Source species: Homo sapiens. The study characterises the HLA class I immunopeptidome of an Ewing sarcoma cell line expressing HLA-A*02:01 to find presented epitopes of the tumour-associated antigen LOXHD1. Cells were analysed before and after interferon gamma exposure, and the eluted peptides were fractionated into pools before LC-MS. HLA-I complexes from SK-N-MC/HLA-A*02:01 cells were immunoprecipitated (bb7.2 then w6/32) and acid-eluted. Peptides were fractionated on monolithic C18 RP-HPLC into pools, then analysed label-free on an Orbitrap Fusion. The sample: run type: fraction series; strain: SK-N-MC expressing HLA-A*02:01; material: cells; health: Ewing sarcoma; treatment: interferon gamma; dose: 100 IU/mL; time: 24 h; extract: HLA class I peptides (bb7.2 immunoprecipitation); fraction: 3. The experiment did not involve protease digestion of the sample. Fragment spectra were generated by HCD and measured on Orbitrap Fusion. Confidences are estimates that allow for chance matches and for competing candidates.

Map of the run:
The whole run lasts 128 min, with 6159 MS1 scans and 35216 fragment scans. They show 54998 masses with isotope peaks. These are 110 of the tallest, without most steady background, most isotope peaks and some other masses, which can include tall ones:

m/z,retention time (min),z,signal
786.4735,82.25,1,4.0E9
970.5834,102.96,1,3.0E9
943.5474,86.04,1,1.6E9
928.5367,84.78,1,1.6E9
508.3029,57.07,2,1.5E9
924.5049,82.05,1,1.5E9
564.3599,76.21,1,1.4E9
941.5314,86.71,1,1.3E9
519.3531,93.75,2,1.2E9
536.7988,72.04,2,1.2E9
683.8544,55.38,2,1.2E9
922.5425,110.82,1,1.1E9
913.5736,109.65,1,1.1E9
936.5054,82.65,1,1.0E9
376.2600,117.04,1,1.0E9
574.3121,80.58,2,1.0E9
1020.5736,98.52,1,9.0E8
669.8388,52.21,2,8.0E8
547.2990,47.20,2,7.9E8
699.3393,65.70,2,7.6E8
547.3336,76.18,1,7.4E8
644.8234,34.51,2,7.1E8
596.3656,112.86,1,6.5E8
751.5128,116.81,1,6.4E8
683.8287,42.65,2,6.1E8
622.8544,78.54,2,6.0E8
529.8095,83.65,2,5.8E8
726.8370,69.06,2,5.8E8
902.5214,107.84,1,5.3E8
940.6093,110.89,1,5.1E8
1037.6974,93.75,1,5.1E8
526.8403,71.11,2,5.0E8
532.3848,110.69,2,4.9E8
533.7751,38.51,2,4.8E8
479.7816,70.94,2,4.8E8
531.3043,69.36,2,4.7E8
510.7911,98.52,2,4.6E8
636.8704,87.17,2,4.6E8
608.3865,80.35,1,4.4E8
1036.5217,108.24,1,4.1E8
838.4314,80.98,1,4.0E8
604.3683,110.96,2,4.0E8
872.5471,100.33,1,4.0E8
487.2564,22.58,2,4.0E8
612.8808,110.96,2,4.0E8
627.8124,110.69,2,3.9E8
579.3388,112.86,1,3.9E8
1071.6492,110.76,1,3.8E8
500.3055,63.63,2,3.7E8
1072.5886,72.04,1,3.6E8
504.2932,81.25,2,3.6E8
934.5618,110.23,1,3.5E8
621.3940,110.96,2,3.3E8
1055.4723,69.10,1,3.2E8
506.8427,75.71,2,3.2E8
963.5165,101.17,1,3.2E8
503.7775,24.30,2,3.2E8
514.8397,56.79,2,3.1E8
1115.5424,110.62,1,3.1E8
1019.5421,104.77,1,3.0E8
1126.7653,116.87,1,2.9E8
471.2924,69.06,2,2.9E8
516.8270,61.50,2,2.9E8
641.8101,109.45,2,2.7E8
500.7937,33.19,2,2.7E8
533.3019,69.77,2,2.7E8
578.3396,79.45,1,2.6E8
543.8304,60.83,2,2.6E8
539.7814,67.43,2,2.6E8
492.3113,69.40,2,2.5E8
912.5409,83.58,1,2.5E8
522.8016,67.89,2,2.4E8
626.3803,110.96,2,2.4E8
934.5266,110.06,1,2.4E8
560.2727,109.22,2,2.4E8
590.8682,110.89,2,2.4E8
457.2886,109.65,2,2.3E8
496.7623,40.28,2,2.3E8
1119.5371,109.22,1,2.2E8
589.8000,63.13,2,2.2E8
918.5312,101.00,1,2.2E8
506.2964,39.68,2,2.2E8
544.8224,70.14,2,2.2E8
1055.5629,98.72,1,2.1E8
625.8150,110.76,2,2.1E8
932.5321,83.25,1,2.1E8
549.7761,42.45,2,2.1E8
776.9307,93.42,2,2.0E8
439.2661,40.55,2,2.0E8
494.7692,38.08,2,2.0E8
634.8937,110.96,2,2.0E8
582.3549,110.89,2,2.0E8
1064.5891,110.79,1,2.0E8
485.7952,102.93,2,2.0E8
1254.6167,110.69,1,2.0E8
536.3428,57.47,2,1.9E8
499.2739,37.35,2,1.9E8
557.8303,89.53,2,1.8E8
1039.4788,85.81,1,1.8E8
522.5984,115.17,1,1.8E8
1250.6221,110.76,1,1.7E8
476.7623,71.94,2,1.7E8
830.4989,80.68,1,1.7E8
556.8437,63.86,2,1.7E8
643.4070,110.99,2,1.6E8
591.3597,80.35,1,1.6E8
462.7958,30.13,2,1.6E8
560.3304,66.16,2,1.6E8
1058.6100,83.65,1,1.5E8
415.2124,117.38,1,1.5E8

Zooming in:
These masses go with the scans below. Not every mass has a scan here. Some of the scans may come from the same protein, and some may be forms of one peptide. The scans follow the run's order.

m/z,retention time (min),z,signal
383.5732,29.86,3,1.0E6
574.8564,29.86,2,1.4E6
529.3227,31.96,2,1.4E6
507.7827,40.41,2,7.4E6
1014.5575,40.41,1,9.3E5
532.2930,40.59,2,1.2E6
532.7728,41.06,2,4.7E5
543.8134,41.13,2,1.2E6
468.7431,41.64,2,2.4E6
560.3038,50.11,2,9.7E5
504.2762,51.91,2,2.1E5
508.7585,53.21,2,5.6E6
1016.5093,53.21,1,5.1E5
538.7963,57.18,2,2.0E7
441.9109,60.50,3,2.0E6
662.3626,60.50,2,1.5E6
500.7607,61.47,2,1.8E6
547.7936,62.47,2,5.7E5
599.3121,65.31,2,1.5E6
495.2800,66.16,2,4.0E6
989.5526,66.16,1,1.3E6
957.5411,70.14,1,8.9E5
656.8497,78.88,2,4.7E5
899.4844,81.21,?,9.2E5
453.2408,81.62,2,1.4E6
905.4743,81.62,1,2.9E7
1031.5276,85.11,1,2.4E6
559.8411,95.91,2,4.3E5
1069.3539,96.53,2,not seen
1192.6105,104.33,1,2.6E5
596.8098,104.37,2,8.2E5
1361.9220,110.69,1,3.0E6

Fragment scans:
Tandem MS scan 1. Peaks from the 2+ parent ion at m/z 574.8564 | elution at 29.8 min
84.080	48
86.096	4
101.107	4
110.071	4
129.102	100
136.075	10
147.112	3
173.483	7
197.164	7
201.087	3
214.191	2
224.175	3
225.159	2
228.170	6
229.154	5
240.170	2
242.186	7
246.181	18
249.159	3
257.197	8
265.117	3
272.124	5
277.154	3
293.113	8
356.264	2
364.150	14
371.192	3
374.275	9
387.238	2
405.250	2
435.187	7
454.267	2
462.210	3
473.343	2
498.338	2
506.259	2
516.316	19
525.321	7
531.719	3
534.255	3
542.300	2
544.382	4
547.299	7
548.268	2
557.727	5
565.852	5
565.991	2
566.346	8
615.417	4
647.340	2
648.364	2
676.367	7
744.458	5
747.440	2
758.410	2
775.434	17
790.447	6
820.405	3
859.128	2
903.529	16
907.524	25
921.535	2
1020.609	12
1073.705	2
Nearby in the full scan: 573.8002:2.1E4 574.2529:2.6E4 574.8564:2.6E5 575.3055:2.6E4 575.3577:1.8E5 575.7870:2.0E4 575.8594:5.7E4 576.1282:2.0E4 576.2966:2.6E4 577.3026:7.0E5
Top hit: KLYEAAVKKV
Conf.: near certain
Runners-up: n/a
Matched peaks: imm. K-NH3 (84.080); imm. L/I (86.096); a1 (101.107); imm. Y (136.075); a2 (214.191); b2-H2O (224.175); b2-NH3 (225.159); y2-H2O (228.170); y2-NH3 (229.154); b2 (242.186); y2 (246.181); int(EAA) (272.124); y3-H2O (356.264); int(YEA) (364.150); int(EAAV) (371.192); y3 (374.275); b3-H2O (387.238); b3 (405.250); int(YEAA) (435.187); y8^2 (454.267); y4 (473.343); b9^2 (516.316); y5 (544.382); precursor-H2O^2 (565.852); precursor-NH3^2 (566.346); y6 (615.417); b6 (676.367); y7 (744.458); a7 (747.440); b7-NH3 (758.410); b7 (775.434); b8 (903.529); y8 (907.524); y9 (1020.609)

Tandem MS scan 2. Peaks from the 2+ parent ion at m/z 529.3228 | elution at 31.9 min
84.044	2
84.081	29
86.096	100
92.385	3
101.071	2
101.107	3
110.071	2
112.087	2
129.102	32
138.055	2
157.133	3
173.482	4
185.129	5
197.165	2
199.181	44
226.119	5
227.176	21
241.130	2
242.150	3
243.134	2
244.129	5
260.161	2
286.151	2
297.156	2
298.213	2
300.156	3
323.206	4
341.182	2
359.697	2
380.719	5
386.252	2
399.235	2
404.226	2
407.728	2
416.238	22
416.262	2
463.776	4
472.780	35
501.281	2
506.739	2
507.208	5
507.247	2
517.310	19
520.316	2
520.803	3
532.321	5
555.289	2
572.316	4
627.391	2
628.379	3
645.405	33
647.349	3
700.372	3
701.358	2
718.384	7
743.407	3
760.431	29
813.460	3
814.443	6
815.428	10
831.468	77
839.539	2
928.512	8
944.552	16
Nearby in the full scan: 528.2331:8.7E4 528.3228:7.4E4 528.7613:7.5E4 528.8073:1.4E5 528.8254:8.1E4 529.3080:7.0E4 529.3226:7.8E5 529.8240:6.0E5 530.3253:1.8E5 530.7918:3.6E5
Top hit: ILADKTRQL
Conf.: near certain
Runners-up: n/a
Matched peaks: imm. Q-NH3 (84.044); imm. K-NH3 (84.081); imm. L/I (86.096); imm. Q (101.071); imm. K (101.107); imm. R-NH3 (112.087); int(LA-CO) (157.133); int(LA) (185.129); a2 (199.181); b2 (227.176); y2-H2O (242.150); y2-NH3 (243.134); int(DK) (244.129); y2 (260.161); b3 (298.213); int(LAD) (300.156); y5^2 (323.206); y6^2 (380.719); int(KTR) (386.252); y3-NH3 (399.235); y7-NH3^2 (407.728); y7^2 (416.238); y3 (416.262); b8^2 (463.776); y8^2 (472.780); int(DKTR) (501.281); y4 (517.310); precursor-H2O^2 (520.316); y5-H2O (627.391); y5-NH3 (628.379); y5 (645.405); y6-NH3 (743.407); y6 (760.431); y7-H2O (813.460); y7-NH3 (814.443); y7 (831.468); y8 (944.552)

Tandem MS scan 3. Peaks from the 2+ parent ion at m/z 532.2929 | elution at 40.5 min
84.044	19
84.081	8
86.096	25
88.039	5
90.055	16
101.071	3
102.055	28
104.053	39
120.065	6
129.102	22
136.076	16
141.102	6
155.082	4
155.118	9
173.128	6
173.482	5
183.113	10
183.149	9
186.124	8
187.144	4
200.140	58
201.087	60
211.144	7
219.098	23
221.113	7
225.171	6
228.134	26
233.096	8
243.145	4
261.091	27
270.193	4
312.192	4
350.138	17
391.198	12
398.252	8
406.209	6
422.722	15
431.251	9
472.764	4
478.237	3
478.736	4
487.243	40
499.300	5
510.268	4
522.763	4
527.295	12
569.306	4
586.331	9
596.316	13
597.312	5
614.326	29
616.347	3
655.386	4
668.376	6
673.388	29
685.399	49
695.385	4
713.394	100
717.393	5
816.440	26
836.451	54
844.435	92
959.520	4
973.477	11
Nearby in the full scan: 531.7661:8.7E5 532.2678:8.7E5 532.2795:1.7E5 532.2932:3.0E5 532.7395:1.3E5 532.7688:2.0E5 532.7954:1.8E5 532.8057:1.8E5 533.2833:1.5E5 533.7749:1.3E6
Top hit: NLYGGKPITT
Conf.: near certain
Runners-up: n/a
Matched peaks: imm. K-NH3 (84.081); imm. L/I (86.096); y1-H2O (102.055); y1 (120.065); imm. Y (136.076); a2 (200.140); y2 (221.113); b2 (228.134); int(GGK) (243.145); int(PIT) (312.192); b3 (391.198); int(YGGK) (406.209); y4 (431.251); b9^2 (472.764); y7 (673.388); y8 (836.451)
Probably co-isolated: RLQESVMEA/2 at m/z 531.77, with y1 (90.055); y2 (219.098); b2 (270.193); y3 (350.138); b3 (398.252); b4 (527.295); b5 (614.326); b6 (713.394); b7 (844.435); b8 (973.477)

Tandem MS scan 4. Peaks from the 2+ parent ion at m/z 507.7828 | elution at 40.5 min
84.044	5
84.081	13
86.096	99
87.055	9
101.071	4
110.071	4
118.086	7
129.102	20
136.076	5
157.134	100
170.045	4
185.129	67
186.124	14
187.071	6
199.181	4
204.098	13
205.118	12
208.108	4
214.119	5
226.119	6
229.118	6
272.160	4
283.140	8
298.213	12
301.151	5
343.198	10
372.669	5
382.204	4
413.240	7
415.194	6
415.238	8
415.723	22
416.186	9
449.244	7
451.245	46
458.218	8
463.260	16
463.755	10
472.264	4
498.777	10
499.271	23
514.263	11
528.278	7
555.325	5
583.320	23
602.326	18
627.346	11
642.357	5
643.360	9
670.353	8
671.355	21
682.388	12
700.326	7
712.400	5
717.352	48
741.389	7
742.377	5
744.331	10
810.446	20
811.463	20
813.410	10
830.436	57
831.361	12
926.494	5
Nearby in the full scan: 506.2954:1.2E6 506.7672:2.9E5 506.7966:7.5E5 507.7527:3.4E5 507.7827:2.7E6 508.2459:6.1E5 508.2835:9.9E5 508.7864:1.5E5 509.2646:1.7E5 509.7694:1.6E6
Top hit: ALLDGKNVNA
Conf.: near certain
Runners-up: n/a
Matched peaks: imm. K-NH3 (84.081); imm. L/I (86.096); imm. N (87.055); a2 (157.134); b2 (185.129); int(GK) (186.124); y2-NH3 (187.071); y2 (204.098); int(NV) (214.119); int(LD) (229.118); b3 (298.213); int(DGK) (301.151); b4 (413.240); int(DGKN) (415.194); y8^2 (415.723); b9^2 (463.260); y9-NH3^2 (463.755); y9^2 (472.264); precursor-H2O^2 (498.777); precursor-NH3^2 (499.271); y5-NH3 (528.278); y6 (602.326); y7-NH3 (700.326); b7 (712.400); y7 (717.352); b8 (811.463); y8-NH3 (813.410); y8 (830.436); y9-NH3 (926.494)

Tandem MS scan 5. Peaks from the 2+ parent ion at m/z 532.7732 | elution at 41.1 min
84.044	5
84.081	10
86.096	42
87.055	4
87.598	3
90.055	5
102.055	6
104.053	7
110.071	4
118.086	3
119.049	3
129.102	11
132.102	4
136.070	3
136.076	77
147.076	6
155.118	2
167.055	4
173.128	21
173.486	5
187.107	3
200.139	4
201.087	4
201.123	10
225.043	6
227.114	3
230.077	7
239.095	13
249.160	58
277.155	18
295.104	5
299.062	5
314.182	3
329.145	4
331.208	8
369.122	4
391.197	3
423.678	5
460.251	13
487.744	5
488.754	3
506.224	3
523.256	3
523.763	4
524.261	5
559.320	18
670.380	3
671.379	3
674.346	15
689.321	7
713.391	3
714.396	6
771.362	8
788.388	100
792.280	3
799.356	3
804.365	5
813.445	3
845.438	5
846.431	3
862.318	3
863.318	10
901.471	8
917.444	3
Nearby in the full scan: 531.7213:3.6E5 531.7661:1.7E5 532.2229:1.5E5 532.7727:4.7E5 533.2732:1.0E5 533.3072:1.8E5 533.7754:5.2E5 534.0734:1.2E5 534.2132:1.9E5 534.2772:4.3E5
Top hit: YINDVERGV
Conf.: near certain
Runners-up: n/a
Matched peaks: imm. E-H2O (84.044); imm. L/I (86.096); imm. N (87.055); imm. E (102.055); y1 (118.086); imm. Y (136.076); int(ND) (230.077); a2 (249.160); b2 (277.155); y3-NH3 (314.182); int(NDV) (329.145); y3 (331.208); b3 (391.197); y4 (460.251); b4 (506.224); precursor-H2O^2 (523.763); precursor-NH3^2 (524.261); y5 (559.320); y6 (674.346); y7-NH3 (771.362); y7 (788.388); y8 (901.471)

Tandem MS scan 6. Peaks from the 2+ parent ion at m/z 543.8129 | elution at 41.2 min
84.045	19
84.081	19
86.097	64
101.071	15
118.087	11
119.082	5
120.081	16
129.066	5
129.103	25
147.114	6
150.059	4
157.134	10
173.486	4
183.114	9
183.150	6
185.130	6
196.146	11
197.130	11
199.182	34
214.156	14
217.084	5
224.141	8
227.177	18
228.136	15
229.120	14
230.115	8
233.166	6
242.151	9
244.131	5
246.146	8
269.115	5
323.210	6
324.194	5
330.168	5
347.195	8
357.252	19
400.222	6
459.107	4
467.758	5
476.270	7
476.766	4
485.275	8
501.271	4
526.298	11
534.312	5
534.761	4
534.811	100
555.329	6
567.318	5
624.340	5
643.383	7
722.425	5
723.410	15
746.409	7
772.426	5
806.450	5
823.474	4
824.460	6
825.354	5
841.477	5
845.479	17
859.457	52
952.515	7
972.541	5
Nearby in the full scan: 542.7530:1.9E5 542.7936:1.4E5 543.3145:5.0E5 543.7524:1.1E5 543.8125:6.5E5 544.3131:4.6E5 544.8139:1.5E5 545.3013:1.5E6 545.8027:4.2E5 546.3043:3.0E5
Top hit: QLVKDGVTQV
Conf.: near certain
Runners-up: n/a
Matched peaks: imm. Q-NH3 (84.045); imm. K-NH3 (84.081); imm. L/I (86.097); a1 (101.071); y1 (118.087); a2 (214.156); b2-H2O (224.141); y2-H2O (228.136); y2-NH3 (229.120); int(TQ) (230.115); b2 (242.151); int(KD) (244.131); y2 (246.146); b3-H2O (323.210); b3-NH3 (324.194); y3-NH3 (330.168); y3 (347.195); int(VKDG) (400.222); b9-H2O^2 (476.270); b9-NH3^2 (476.766); b9^2 (485.275); precursor-H2O^2 (534.811); b5-NH3 (567.318); b6-NH3 (624.340); b7-H2O (722.425); b7-NH3 (723.410); y7 (746.409); b8-H2O (823.474); b8-NH3 (824.460); b8 (841.477); y8 (845.479); b9-NH3 (952.515)
Probably co-isolated: LLSESAQPLK/2 at m/z 543.31, with y1 (147.114); b2 (227.177); y3 (357.252); y6 (643.383); y7 (772.426); y8 (859.457); y9 (972.541)

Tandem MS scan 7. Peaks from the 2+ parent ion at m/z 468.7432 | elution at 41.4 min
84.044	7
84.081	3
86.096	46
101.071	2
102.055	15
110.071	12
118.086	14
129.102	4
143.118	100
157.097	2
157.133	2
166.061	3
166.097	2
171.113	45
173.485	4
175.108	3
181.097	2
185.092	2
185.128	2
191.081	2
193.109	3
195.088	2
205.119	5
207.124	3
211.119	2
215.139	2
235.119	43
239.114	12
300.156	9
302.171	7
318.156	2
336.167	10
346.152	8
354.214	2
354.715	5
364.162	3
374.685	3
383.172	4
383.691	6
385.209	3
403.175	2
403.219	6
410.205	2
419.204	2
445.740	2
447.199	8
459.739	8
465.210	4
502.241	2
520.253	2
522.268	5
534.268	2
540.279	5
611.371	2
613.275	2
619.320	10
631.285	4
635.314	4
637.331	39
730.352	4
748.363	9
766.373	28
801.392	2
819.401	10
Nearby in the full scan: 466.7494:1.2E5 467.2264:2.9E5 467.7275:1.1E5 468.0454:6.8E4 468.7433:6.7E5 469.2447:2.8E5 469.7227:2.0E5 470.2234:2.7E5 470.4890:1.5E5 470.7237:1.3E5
Top hit: GLEPHTPSV
Conf.: near certain
Runners-up: n/a
Matched peaks: imm. E-H2O (84.044); imm. L/I (86.096); imm. E (102.055); imm. H (110.071); y1 (118.086); a2 (143.118); int(PS-CO) (157.097); b2 (171.113); int(PS) (185.092); y2 (205.119); int(PH-CO) (207.124); int(HT-CO) (211.119); int(PH) (235.119); int(HT) (239.114); b3 (300.156); y3 (302.171); int(PHT-H2O) (318.156); int(PHT) (336.167); int(EPH-H2O) (346.152); int(EPH) (364.162); y7-H2O^2 (374.685); y7^2 (383.691); y4-H2O (385.209); y4 (403.219); b8^2 (410.205); precursor-H2O^2 (459.739); int(EPHT) (465.210); int(PHTPS) (520.253); y5-H2O (522.268); b5 (534.268); y5 (540.279); y6-H2O (619.320); b6 (635.314); y6 (637.331); y7-H2O (748.363); y7 (766.373); b8-H2O (801.392); b8 (819.401)

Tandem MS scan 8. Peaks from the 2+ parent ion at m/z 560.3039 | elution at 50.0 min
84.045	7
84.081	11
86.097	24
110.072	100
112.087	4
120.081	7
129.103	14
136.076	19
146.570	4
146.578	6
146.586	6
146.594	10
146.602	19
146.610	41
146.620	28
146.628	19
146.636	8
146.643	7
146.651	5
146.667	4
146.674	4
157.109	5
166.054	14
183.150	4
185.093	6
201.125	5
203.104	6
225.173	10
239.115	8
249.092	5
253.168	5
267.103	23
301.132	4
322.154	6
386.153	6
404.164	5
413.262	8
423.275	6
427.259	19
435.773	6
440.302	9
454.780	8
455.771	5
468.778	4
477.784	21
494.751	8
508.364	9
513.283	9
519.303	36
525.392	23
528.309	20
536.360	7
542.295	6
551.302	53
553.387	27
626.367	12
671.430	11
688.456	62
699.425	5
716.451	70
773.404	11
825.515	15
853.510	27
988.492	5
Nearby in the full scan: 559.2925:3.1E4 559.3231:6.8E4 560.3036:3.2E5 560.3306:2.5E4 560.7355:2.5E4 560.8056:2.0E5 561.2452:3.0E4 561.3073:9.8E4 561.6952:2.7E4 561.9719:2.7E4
Top hit: RLLGLYHTM(ox)
Conf.: near certain
Runners-up: n/a
Matched peaks: imm. L/I (86.097); imm. H (110.072); imm. R-NH3 (112.087); imm. Y (136.076); y1 (166.054); y2-CH4SO (203.104); int(HT) (239.115); y2-H2O (249.092); b2-NH3 (253.168); y2 (267.103); int(YH) (301.132); y3-H2O (386.153); y3 (404.164); b4-NH3 (423.275); b7^2 (427.259); b4 (440.302); b8-H2O^2 (468.778); b8^2 (477.784); a5 (525.392); precursor-CH4SO^2 (528.309); b5-NH3 (536.360); precursor-H2O^2 (551.302); b5 (553.387); a6 (688.456); b6-NH3 (699.425); b6 (716.451); a7 (825.515); b7 (853.510)
Probably co-isolated: RLNELM(ox)SQI/2 at m/z 560.30, with b4 (513.283); b5 (626.367); b6 (773.404); b8 (988.492)

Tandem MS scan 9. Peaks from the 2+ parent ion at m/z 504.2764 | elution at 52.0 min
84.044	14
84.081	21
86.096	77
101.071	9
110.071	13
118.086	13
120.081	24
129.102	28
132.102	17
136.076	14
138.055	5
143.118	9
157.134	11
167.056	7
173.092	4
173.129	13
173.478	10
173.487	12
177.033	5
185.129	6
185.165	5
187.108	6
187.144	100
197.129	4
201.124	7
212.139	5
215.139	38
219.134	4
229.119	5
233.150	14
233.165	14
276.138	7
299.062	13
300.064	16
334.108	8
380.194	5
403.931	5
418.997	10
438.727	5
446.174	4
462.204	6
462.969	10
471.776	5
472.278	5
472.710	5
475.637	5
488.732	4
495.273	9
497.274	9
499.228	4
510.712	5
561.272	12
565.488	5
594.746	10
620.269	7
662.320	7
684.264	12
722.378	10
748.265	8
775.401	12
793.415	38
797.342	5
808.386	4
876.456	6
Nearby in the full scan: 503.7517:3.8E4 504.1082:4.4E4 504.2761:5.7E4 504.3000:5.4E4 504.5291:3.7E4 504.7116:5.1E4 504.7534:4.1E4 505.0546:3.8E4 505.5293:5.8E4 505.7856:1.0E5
Top hit: TLADM(ox)KVTL
Conf.: near certain
Runners-up: n/a
Matched peaks: imm. K-NH3 (84.081); imm. L/I (86.096); y1 (132.102); int(LA-CO) (157.134); int(VT-CO) (173.129); int(LA) (185.129); a2 (187.144); b2-H2O (197.129); int(VT) (201.124); b2 (215.139); y2 (233.150); int(M(ox)K) (276.138); int(ADM(ox)) (334.108); b8^2 (438.727); int(ADM(ox)K) (462.204); precursor-CH4SO^2 (472.278); precursor-H2O^2 (495.273); y6 (722.378); b7 (775.401); y7 (793.415); b8 (876.456)

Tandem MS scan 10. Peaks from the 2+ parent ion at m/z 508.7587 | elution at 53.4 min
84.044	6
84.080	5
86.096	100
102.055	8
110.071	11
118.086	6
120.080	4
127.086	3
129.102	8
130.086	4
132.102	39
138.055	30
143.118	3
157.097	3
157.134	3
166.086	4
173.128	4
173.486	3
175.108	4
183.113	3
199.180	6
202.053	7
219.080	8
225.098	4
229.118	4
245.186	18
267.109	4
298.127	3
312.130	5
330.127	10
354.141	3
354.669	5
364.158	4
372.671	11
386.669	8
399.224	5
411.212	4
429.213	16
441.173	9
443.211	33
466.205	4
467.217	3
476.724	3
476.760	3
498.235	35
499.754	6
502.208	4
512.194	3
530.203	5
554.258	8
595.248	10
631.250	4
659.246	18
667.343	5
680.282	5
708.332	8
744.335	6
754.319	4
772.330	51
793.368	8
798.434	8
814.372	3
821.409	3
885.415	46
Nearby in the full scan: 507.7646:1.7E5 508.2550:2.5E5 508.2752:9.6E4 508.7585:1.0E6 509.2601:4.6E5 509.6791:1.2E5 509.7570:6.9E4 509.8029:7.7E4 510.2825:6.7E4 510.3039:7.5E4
Top hit: AM(ox)SSHELLL
Conf.: near certain
Runners-up: n/a
Matched peaks: imm. E-H2O (84.044); imm. L/I (86.096); imm. E (102.055); imm. H (110.071); y1 (132.102); b2 (219.080); int(SH) (225.098); y2 (245.186); int(HE) (267.109); int(SSH) (312.130); b6^2 (330.127); int(SHE) (354.141); b7^2 (386.669); int(SSHE) (441.173); b8^2 (443.211); b5-CH4SO (466.205); precursor-CH4SO^2 (476.760); precursor-H2O^2 (499.754); a5 (502.208); b5-H2O (512.194); b5 (530.203); b6-CH4SO (595.248); a6 (631.250); b6 (659.246); b7-CH4SO (708.332); a7 (744.335); b7-H2O (754.319); b7 (772.330); y7 (798.434); b8 (885.415)

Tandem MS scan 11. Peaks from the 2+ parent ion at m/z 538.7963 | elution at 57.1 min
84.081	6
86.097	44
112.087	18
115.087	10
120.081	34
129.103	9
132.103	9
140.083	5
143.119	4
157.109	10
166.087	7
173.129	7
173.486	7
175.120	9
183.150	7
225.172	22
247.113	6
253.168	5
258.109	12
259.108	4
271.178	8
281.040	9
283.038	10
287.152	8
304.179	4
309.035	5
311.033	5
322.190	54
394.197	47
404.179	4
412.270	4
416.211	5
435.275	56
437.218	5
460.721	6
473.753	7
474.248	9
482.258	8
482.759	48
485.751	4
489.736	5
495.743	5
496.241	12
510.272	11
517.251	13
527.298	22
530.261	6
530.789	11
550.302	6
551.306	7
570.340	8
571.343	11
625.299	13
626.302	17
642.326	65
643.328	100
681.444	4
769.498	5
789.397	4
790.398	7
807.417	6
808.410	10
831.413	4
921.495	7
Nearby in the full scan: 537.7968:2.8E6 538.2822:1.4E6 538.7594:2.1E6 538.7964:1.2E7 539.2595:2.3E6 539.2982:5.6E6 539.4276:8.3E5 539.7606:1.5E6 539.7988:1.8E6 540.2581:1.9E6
Top hit: RLAADDFRL
Conf.: near certain
Runners-up: n/a
Matched peaks: imm. L/I (86.097); imm. R-NH3 (112.087); imm. F (120.081); y1 (132.103); b2-NH3 (253.168); int(AAD) (258.109); y2-NH3 (271.178); b4 (412.270); y3 (435.275); b5-NH3 (510.272); b5 (527.298); y4 (550.302); b6-NH3 (625.299); b6 (642.326); b7 (789.397)

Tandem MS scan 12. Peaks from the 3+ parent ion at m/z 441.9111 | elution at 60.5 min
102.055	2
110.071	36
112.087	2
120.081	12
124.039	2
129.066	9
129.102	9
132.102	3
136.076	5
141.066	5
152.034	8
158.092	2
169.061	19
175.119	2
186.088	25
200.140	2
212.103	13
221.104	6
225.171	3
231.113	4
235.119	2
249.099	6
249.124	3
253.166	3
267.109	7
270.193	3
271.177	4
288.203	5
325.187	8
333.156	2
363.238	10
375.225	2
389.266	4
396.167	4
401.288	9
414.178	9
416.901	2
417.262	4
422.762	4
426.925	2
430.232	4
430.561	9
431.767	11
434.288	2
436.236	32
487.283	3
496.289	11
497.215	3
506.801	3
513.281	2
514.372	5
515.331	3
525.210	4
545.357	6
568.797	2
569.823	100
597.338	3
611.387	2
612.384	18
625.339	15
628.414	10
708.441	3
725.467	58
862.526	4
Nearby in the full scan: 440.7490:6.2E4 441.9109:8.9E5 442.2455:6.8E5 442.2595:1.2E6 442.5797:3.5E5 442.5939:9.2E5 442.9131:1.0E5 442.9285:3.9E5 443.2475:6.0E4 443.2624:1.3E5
Top hit: GQFEHPNIIRL
Conf.: near certain
Runners-up: n/a
Matched peaks: imm. E (102.055); imm. H (110.071); imm. R-NH3 (112.087); imm. F (120.081); y1 (132.102); a2 (158.092); b2-NH3 (169.061); b2 (186.088); int(PN) (212.103); int(HP) (235.119); int(EH-H2O) (249.099); int(EH) (267.109); y2-H2O (270.193); y2-NH3 (271.177); y2 (288.203); int(PNI) (325.187); b3 (333.156); y6^2 (363.238); int(FEH-H2O) (396.167); y3 (401.288); int(FEH) (414.178); y7^2 (431.767); precursor-NH3^3 (436.236); y8-H2O^2 (487.283); y8^2 (496.289); y4 (514.372); y9^2 (569.823); y5-NH3 (611.387); y10-NH3^2 (625.339); y5 (628.414); y6-NH3 (708.441); y6 (725.467); y7 (862.526)

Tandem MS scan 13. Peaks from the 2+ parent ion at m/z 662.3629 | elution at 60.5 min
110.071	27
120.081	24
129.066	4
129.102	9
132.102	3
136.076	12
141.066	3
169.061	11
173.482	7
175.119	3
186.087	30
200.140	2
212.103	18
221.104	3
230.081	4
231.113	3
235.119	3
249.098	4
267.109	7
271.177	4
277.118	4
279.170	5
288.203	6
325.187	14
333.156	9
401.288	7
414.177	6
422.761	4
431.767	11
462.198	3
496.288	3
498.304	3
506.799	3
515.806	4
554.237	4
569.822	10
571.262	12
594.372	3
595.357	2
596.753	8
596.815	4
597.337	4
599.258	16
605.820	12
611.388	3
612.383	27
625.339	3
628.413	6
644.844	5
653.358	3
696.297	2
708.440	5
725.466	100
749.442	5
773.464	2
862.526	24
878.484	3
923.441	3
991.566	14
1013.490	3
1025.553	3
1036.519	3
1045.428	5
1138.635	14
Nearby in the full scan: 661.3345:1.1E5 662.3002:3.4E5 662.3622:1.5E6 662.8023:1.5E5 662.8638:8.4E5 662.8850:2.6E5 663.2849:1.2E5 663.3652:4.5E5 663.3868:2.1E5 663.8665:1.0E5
Same neutral mass as scan 12, in a different charge state and at about the same time. Shared peaks include that scan's y2, y3, y5, y6, y7, y7^2, y8^2 and y9^2.
Top hit: GQFEHPNIIRL
Conf.: near certain
Runners-up: n/a
Matched peaks: imm. H (110.071); imm. F (120.081); y1 (132.102); b2-NH3 (169.061); b2 (186.087); int(PN) (212.103); int(HP) (235.119); int(EH-H2O) (249.098); int(EH) (267.109); y2-NH3 (271.177); int(FE) (277.118); y2 (288.203); int(PNI) (325.187); b3 (333.156); y3 (401.288); int(FEH) (414.177); y7^2 (431.767); b4 (462.198); y8^2 (496.288); y9^2 (569.822); a5 (571.262); int(PNIIR) (594.372); b10^2 (596.815); b5 (599.258); y5-NH3 (611.388); y10-NH3^2 (625.339); y5 (628.413); precursor-H2O^2 (653.358); y6-NH3 (708.440); y6 (725.466); y7 (862.526); b8 (923.441); y8 (991.566); b9 (1036.519); y9 (1138.635)

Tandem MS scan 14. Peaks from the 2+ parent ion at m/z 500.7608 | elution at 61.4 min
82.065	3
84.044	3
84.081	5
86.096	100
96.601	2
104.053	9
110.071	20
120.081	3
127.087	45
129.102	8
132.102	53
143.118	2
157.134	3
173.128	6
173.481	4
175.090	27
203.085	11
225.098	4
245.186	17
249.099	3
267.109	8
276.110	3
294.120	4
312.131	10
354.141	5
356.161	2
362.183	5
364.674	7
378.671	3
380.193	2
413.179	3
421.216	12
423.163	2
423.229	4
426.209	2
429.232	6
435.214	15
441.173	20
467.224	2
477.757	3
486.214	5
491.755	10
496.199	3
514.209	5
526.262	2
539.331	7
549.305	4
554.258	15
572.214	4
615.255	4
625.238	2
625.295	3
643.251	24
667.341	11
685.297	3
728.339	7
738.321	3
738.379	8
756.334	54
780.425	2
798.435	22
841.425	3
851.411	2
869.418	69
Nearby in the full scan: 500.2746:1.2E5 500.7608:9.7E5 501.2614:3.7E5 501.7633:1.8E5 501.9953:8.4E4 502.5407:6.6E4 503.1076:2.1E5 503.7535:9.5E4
Relative to scan 10, this peptide measures about 16.00 Da lighter. The peaks in common include scan 10's y1, y2 and y7. Moved by the same mass, divided by the ion's charge: that scan's b2 to 203.085, b5 to 514.209, b6 to 643.251, b7 to 756.334, b7^2 to 378.671.
Top hit: AMSSHELLL
Conf.: near certain
Runners-up: n/a
Matched peaks: imm. E-H2O (84.044); imm. L/I (86.096); imm. M (104.053); imm. H (110.071); y1 (132.102); a2 (175.090); b2 (203.085); int(SH) (225.098); y2 (245.186); int(HE-H2O) (249.099); int(HE) (267.109); int(SSH-H2O) (294.120); int(SSH) (312.131); int(SHE) (354.141); int(HEL-H2O) (362.183); b7^2 (378.671); int(HEL) (380.193); b8-H2O^2 (426.209); b8^2 (435.214); int(SSHE) (441.173); int(SHEL) (467.224); a5 (486.214); precursor-H2O^2 (491.755); b5-H2O (496.199); b5 (514.209); a6 (615.255); b6-H2O (625.238); b6 (643.251); a7 (728.339); b7-H2O (738.321); b7 (756.334); y7-H2O (780.425); y7 (798.435); a8 (841.425); b8-H2O (851.411); b8 (869.418)

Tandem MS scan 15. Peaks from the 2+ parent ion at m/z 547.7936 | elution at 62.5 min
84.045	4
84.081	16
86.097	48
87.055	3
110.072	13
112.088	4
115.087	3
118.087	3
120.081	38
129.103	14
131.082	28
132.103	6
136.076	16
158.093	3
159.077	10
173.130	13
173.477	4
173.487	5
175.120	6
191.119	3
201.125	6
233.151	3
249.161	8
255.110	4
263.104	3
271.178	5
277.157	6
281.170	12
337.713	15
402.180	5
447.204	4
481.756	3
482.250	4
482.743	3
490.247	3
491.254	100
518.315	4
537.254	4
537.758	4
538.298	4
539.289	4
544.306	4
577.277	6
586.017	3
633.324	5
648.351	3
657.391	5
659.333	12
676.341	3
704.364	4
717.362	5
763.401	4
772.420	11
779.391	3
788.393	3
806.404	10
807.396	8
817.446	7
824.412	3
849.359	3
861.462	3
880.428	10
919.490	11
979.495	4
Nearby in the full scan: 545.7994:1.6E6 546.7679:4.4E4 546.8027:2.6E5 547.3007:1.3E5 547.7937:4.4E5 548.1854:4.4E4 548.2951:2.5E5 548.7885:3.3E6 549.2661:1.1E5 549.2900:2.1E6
Top hit: SAFDRVMRL
Conf.: very likely
Runners-up: n/a
Matched peaks: imm. L/I (86.097); imm. R-NH3 (112.088); imm. F (120.081); a2 (131.082); y1 (132.103); b2 (159.077); y2-NH3 (271.178); y5^2 (337.713); b8^2 (482.250); int(AFDR) (490.247); y4 (518.315); b5 (577.277); a6 (648.351); y5-NH3 (657.391); b6 (676.341); y6-NH3 (772.420); y7-NH3 (919.490)

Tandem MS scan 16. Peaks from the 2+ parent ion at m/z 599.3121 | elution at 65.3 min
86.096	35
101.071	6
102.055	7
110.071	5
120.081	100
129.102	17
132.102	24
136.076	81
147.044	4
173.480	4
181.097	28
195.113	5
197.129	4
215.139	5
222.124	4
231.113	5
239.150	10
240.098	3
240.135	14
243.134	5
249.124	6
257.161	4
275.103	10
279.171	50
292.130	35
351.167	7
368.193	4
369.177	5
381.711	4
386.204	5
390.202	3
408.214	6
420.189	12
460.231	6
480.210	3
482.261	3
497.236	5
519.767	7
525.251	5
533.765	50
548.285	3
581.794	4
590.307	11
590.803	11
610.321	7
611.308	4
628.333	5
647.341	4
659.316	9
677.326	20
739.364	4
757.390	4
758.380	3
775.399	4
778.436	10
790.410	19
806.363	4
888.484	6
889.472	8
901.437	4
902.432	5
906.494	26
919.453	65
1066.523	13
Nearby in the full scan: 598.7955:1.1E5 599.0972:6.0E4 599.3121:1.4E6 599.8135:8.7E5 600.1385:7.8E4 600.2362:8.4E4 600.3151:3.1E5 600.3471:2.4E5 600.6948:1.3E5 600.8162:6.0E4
Top hit: YQQKEIEFL
Conf.: near certain
Runners-up: n/a
Matched peaks: imm. L/I (86.096); imm. Q (101.071); imm. E (102.055); imm. F (120.081); y1 (132.102); imm. Y (136.076); int(EI-CO) (215.139); int(EI) (243.134); int(QK) (257.161); b2-NH3 (275.103); y2 (279.171); b2 (292.130); int(QKE-H2O) (368.193); int(QKE) (386.204); y3-H2O (390.202); y3 (408.214); b3 (420.189); b7^2 (460.231); b8-NH3^2 (525.251); b8^2 (533.765); b4 (548.285); precursor-H2O^2 (590.307); precursor-NH3^2 (590.803); b5-H2O (659.316); b5 (677.326); y6 (778.436); b6 (790.410); y7-H2O (888.484); y7-NH3 (889.472); b7-H2O (901.437); b7-NH3 (902.432); y7 (906.494); b7 (919.453); b8 (1066.523)

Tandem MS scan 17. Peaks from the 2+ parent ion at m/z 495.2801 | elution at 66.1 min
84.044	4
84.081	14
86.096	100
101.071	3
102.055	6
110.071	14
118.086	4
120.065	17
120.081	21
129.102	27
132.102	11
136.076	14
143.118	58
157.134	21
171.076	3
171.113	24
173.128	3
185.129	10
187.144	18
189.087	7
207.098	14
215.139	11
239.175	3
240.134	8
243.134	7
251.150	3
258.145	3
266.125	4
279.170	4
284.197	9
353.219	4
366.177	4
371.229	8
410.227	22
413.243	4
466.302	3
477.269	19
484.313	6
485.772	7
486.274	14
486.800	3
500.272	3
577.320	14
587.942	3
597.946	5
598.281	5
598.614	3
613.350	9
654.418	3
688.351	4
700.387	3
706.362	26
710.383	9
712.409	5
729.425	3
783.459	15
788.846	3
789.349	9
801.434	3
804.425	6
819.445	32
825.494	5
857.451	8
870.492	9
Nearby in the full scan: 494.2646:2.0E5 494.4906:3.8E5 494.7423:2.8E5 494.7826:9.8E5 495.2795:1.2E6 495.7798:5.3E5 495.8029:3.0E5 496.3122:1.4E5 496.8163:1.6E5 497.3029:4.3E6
Top hit: GLLEKLEST
Conf.: near certain
Runners-up: n/a
Matched peaks: imm. E-H2O (84.044); imm. K-NH3 (84.081); imm. L/I (86.096); y1-H2O (102.055); y1 (120.065); a2 (143.118); b2 (171.113); y2-H2O (189.087); y2 (207.098); int(LE-CO) (215.139); int(EK-H2O) (240.134); int(LE) (243.134); int(EK) (258.145); b3 (284.197); int(LEK-H2O) (353.219); int(LEK) (371.229); y7^2 (410.227); b4 (413.243); int(LLEK) (484.313); precursor-H2O^2 (486.274); int(EKLE) (500.272); y5 (577.320); b6 (654.418); y6-H2O (688.351); y6 (706.362); b7 (783.459); y7-H2O (801.434); y7 (819.445); b8 (870.492)

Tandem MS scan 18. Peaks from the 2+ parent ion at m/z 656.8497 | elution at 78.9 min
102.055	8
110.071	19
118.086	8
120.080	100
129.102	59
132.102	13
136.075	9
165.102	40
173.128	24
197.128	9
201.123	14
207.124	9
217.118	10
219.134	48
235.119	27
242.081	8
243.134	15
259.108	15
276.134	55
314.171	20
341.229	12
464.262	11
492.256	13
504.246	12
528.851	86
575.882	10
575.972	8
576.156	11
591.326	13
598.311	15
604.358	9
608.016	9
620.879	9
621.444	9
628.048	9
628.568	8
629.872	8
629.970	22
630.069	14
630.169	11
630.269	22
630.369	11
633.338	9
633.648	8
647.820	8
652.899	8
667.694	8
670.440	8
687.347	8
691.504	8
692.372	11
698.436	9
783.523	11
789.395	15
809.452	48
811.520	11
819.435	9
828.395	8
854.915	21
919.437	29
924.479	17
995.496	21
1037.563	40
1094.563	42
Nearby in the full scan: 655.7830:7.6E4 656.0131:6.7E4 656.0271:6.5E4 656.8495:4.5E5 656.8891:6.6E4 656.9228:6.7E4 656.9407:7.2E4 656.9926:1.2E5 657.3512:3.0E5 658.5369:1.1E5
Top hit: FQIDPHSGLVTV
Conf.: near certain
Runners-up: n/a
Matched peaks: imm. H (110.071); y1 (118.086); imm. F (120.080); y2-H2O (201.123); y2 (219.134); b2-NH3 (259.108); b2 (276.134); int(PHSGL) (492.256); b4 (504.246); int(PHSGLV) (591.326); b11^2 (598.311); y8 (809.452); y9 (924.479); b9 (995.496); y10 (1037.563); b10 (1094.563)

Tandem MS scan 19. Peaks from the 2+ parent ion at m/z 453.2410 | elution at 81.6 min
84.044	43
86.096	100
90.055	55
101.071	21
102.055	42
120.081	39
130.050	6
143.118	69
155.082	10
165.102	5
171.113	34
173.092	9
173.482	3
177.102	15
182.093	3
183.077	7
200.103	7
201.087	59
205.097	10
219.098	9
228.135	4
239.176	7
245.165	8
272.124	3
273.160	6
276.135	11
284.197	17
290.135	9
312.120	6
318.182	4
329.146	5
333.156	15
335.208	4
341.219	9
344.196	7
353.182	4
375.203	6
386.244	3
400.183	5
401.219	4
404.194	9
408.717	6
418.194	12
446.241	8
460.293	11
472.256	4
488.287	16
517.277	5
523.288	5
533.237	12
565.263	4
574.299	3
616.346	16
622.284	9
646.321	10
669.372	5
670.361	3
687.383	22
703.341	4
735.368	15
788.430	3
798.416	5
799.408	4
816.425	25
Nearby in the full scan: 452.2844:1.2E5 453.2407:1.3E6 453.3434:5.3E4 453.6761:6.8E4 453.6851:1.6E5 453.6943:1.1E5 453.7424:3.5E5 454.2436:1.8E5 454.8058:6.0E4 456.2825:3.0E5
Top hit: GLLGFQAEA
Conf.: near certain
Runners-up: n/a
Matched peaks: imm. E-H2O (84.044); imm. L/I (86.096); y1 (90.055); imm. Q (101.071); imm. E (102.055); imm. F (120.081); a2 (143.118); b2 (171.113); int(GF-CO) (177.102); int(QA) (200.103); y2-H2O (201.087); int(GF) (205.097); y2 (219.098); y3-H2O (272.124); int(FQ) (276.135); b3 (284.197); y3 (290.135); int(LGF) (318.182); int(QAE) (329.146); int(GFQ) (333.156); b4 (341.219); y4-H2O (400.183); int(GFQA) (404.194); y4 (418.194); int(LGFQ) (446.241); a5 (460.293); b5 (488.287); y5 (565.263); b6 (616.346); y6 (622.284); b7-H2O (669.372); b7-NH3 (670.361); b7 (687.383); y7 (735.368); a8 (788.430); b8-H2O (798.416); b8 (816.425)

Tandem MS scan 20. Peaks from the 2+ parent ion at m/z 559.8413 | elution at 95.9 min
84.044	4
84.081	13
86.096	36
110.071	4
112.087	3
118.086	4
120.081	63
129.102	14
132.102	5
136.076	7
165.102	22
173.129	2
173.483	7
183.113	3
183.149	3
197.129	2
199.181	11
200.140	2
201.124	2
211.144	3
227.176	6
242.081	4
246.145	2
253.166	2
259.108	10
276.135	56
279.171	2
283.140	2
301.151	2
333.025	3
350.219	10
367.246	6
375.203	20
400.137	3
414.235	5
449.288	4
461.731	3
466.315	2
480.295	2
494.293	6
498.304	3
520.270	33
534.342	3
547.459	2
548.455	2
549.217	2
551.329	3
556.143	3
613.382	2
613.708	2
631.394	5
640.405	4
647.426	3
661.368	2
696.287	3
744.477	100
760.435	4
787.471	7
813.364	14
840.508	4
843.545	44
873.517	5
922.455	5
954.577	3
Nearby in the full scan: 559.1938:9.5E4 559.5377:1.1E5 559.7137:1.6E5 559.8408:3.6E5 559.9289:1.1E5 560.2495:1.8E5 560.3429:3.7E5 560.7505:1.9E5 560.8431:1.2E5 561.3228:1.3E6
Top hit: FQVPIRVFL
Conf.: near certain
Runners-up: n/a
Matched peaks: imm. Q-NH3 (84.044); imm. L/I (86.096); imm. R-NH3 (112.087); imm. F (120.081); y1 (132.102); int(PI-CO) (183.149); int(VP) (197.129); int(PI) (211.144); b2-NH3 (259.108); b2 (276.135); y2 (279.171); int(PIR) (367.246); b3 (375.203); int(VPIR) (466.315); b8^2 (494.293); y4 (534.342); precursor-NH3^2 (551.329); int(PIRVF) (613.382); y5 (647.426); y6 (744.477); b7 (840.508); y7 (843.545); y8-NH3 (954.577)

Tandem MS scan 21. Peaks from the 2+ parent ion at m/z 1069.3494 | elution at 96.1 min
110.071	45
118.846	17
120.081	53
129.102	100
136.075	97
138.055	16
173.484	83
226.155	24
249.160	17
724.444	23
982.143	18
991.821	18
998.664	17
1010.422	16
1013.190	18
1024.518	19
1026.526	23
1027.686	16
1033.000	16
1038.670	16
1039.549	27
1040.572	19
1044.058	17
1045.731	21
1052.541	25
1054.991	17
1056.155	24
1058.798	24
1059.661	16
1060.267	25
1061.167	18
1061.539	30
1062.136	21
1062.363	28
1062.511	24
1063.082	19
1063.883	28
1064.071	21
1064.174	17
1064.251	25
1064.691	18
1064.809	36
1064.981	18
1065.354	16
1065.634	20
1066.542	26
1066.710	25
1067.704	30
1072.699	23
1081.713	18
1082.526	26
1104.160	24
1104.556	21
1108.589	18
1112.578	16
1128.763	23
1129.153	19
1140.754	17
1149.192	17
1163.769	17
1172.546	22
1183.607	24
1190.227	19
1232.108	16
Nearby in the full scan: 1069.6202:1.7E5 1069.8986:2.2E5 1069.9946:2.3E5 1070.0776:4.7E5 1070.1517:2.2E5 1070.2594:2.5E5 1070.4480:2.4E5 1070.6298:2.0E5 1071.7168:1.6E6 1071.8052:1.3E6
Top hit: unknown

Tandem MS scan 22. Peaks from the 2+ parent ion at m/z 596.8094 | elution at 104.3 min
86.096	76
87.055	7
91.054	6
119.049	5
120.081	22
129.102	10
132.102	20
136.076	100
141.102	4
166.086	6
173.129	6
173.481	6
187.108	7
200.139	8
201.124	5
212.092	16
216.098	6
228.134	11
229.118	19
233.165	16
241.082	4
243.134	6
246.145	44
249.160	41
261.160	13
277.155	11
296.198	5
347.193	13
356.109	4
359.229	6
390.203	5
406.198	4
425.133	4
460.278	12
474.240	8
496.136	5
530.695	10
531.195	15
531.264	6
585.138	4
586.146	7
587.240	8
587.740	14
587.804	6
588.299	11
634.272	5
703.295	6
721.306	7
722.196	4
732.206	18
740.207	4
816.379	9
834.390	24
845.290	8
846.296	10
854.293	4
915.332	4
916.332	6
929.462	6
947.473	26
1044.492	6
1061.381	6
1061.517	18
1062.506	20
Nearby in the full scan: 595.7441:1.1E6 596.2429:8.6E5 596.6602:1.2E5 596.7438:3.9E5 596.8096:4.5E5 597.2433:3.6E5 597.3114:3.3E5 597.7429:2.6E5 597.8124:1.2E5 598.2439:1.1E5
Top hit: FLEEDSLLNI
Conf.: near certain
Runners-up: n/a
Matched peaks: imm. L/I (86.096); imm. N (87.055); imm. F (120.081); y1 (132.102); int(SL-CO) (173.129); int(SL) (201.124); y2-H2O (228.134); y2-NH3 (229.118); a2 (233.165); int(LE) (243.134); y2 (246.145); b2 (261.160); y3 (359.229); b3 (390.203); precursor-H2O^2 (587.804); precursor-NH3^2 (588.299); b5 (634.272); b6-H2O (703.295); b6 (721.306); b7-H2O (816.379); b7 (834.390); b8-H2O (929.462); b8 (947.473); b9-NH3 (1044.492); b9 (1061.517)

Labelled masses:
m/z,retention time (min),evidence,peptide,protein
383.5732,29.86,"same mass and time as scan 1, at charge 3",KLYEAAVKKV,NAA25
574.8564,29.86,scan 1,KLYEAAVKKV,NAA25
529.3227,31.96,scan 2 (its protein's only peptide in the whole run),ILADKTRQL,INPP4A (rests on one peptide)
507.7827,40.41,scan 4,ALLDGKNVNA,VDAC1
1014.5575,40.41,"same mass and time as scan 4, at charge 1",ALLDGKNVNA,VDAC1
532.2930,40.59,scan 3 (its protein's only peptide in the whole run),NLYGGKPITT,BMP2K (rests on one peptide)
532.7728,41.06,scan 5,YINDVERGV,SKIC2
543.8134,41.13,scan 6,QLVKDGVTQV,ZNF407
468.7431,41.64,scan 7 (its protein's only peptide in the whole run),GLEPHTPSV,ZNF317 (rests on one peptide)
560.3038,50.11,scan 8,RLLGLYHTM(ox),NAA25
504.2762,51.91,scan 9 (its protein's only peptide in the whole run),TLADM(ox)KVTL,MTCL2 (rests on one peptide)
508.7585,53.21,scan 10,AM(ox)SSHELLL,SKIC2
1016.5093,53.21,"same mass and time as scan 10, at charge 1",AM(ox)SSHELLL,SKIC2
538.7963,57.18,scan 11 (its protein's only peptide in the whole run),RLAADDFRL,"KRT24 (or a close relative), a contaminant (rests on one peptide)"
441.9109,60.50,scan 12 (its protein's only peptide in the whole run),GQFEHPNIIRL,EPHB4 (rests on one peptide)
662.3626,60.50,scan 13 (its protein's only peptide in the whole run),GQFEHPNIIRL,EPHB4 (rests on one peptide)
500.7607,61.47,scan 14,AMSSHELLL,SKIC2
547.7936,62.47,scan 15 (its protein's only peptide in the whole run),SAFDRVMRL,BCL11B (rests on one peptide)
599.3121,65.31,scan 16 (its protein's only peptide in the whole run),YQQKEIEFL,PPP1R9B (rests on one peptide)
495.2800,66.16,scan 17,GLLEKLEST,ZNF407
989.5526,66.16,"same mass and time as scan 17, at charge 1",GLLEKLEST,ZNF407
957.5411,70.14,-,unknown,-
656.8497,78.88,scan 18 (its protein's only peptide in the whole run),FQIDPHSGLVTV,PCDH19 (rests on one peptide)
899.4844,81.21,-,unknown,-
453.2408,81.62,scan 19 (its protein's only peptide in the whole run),GLLGFQAEA,MAGED1 (rests on one peptide)
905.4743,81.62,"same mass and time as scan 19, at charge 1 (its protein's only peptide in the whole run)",GLLGFQAEA,MAGED1 (rests on one peptide)
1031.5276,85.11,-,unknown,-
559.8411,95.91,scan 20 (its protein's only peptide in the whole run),FQVPIRVFL,PRMT9 (rests on one peptide)
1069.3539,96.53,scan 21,unknown,-
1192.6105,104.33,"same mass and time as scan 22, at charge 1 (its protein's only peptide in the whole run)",FLEEDSLLNI,CCDC43 (rests on one peptide)
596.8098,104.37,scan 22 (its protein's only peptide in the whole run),FLEEDSLLNI,CCDC43 (rests on one peptide)
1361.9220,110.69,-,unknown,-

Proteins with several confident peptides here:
- Scans 1 and 8: 2 peptides of N-alpha-acetyltransferase 25, NatB auxiliary subunit (NAA25, Q14CX7). These scans cover residues 100-109 and 422-430 of its 972 residues.
- Scans 5, 10 and 14: 2 peptides of Superkiller complex protein 2 (SKIC2, Q15477). These scans cover residues 427-435 and 1083-1091 of its 1246 residues.
- Scans 6 and 17: 2 peptides of Zinc finger protein 407 (ZNF407, Q9C0G0). These scans cover residues 390-398 and 2096-2105 of its 2248 residues.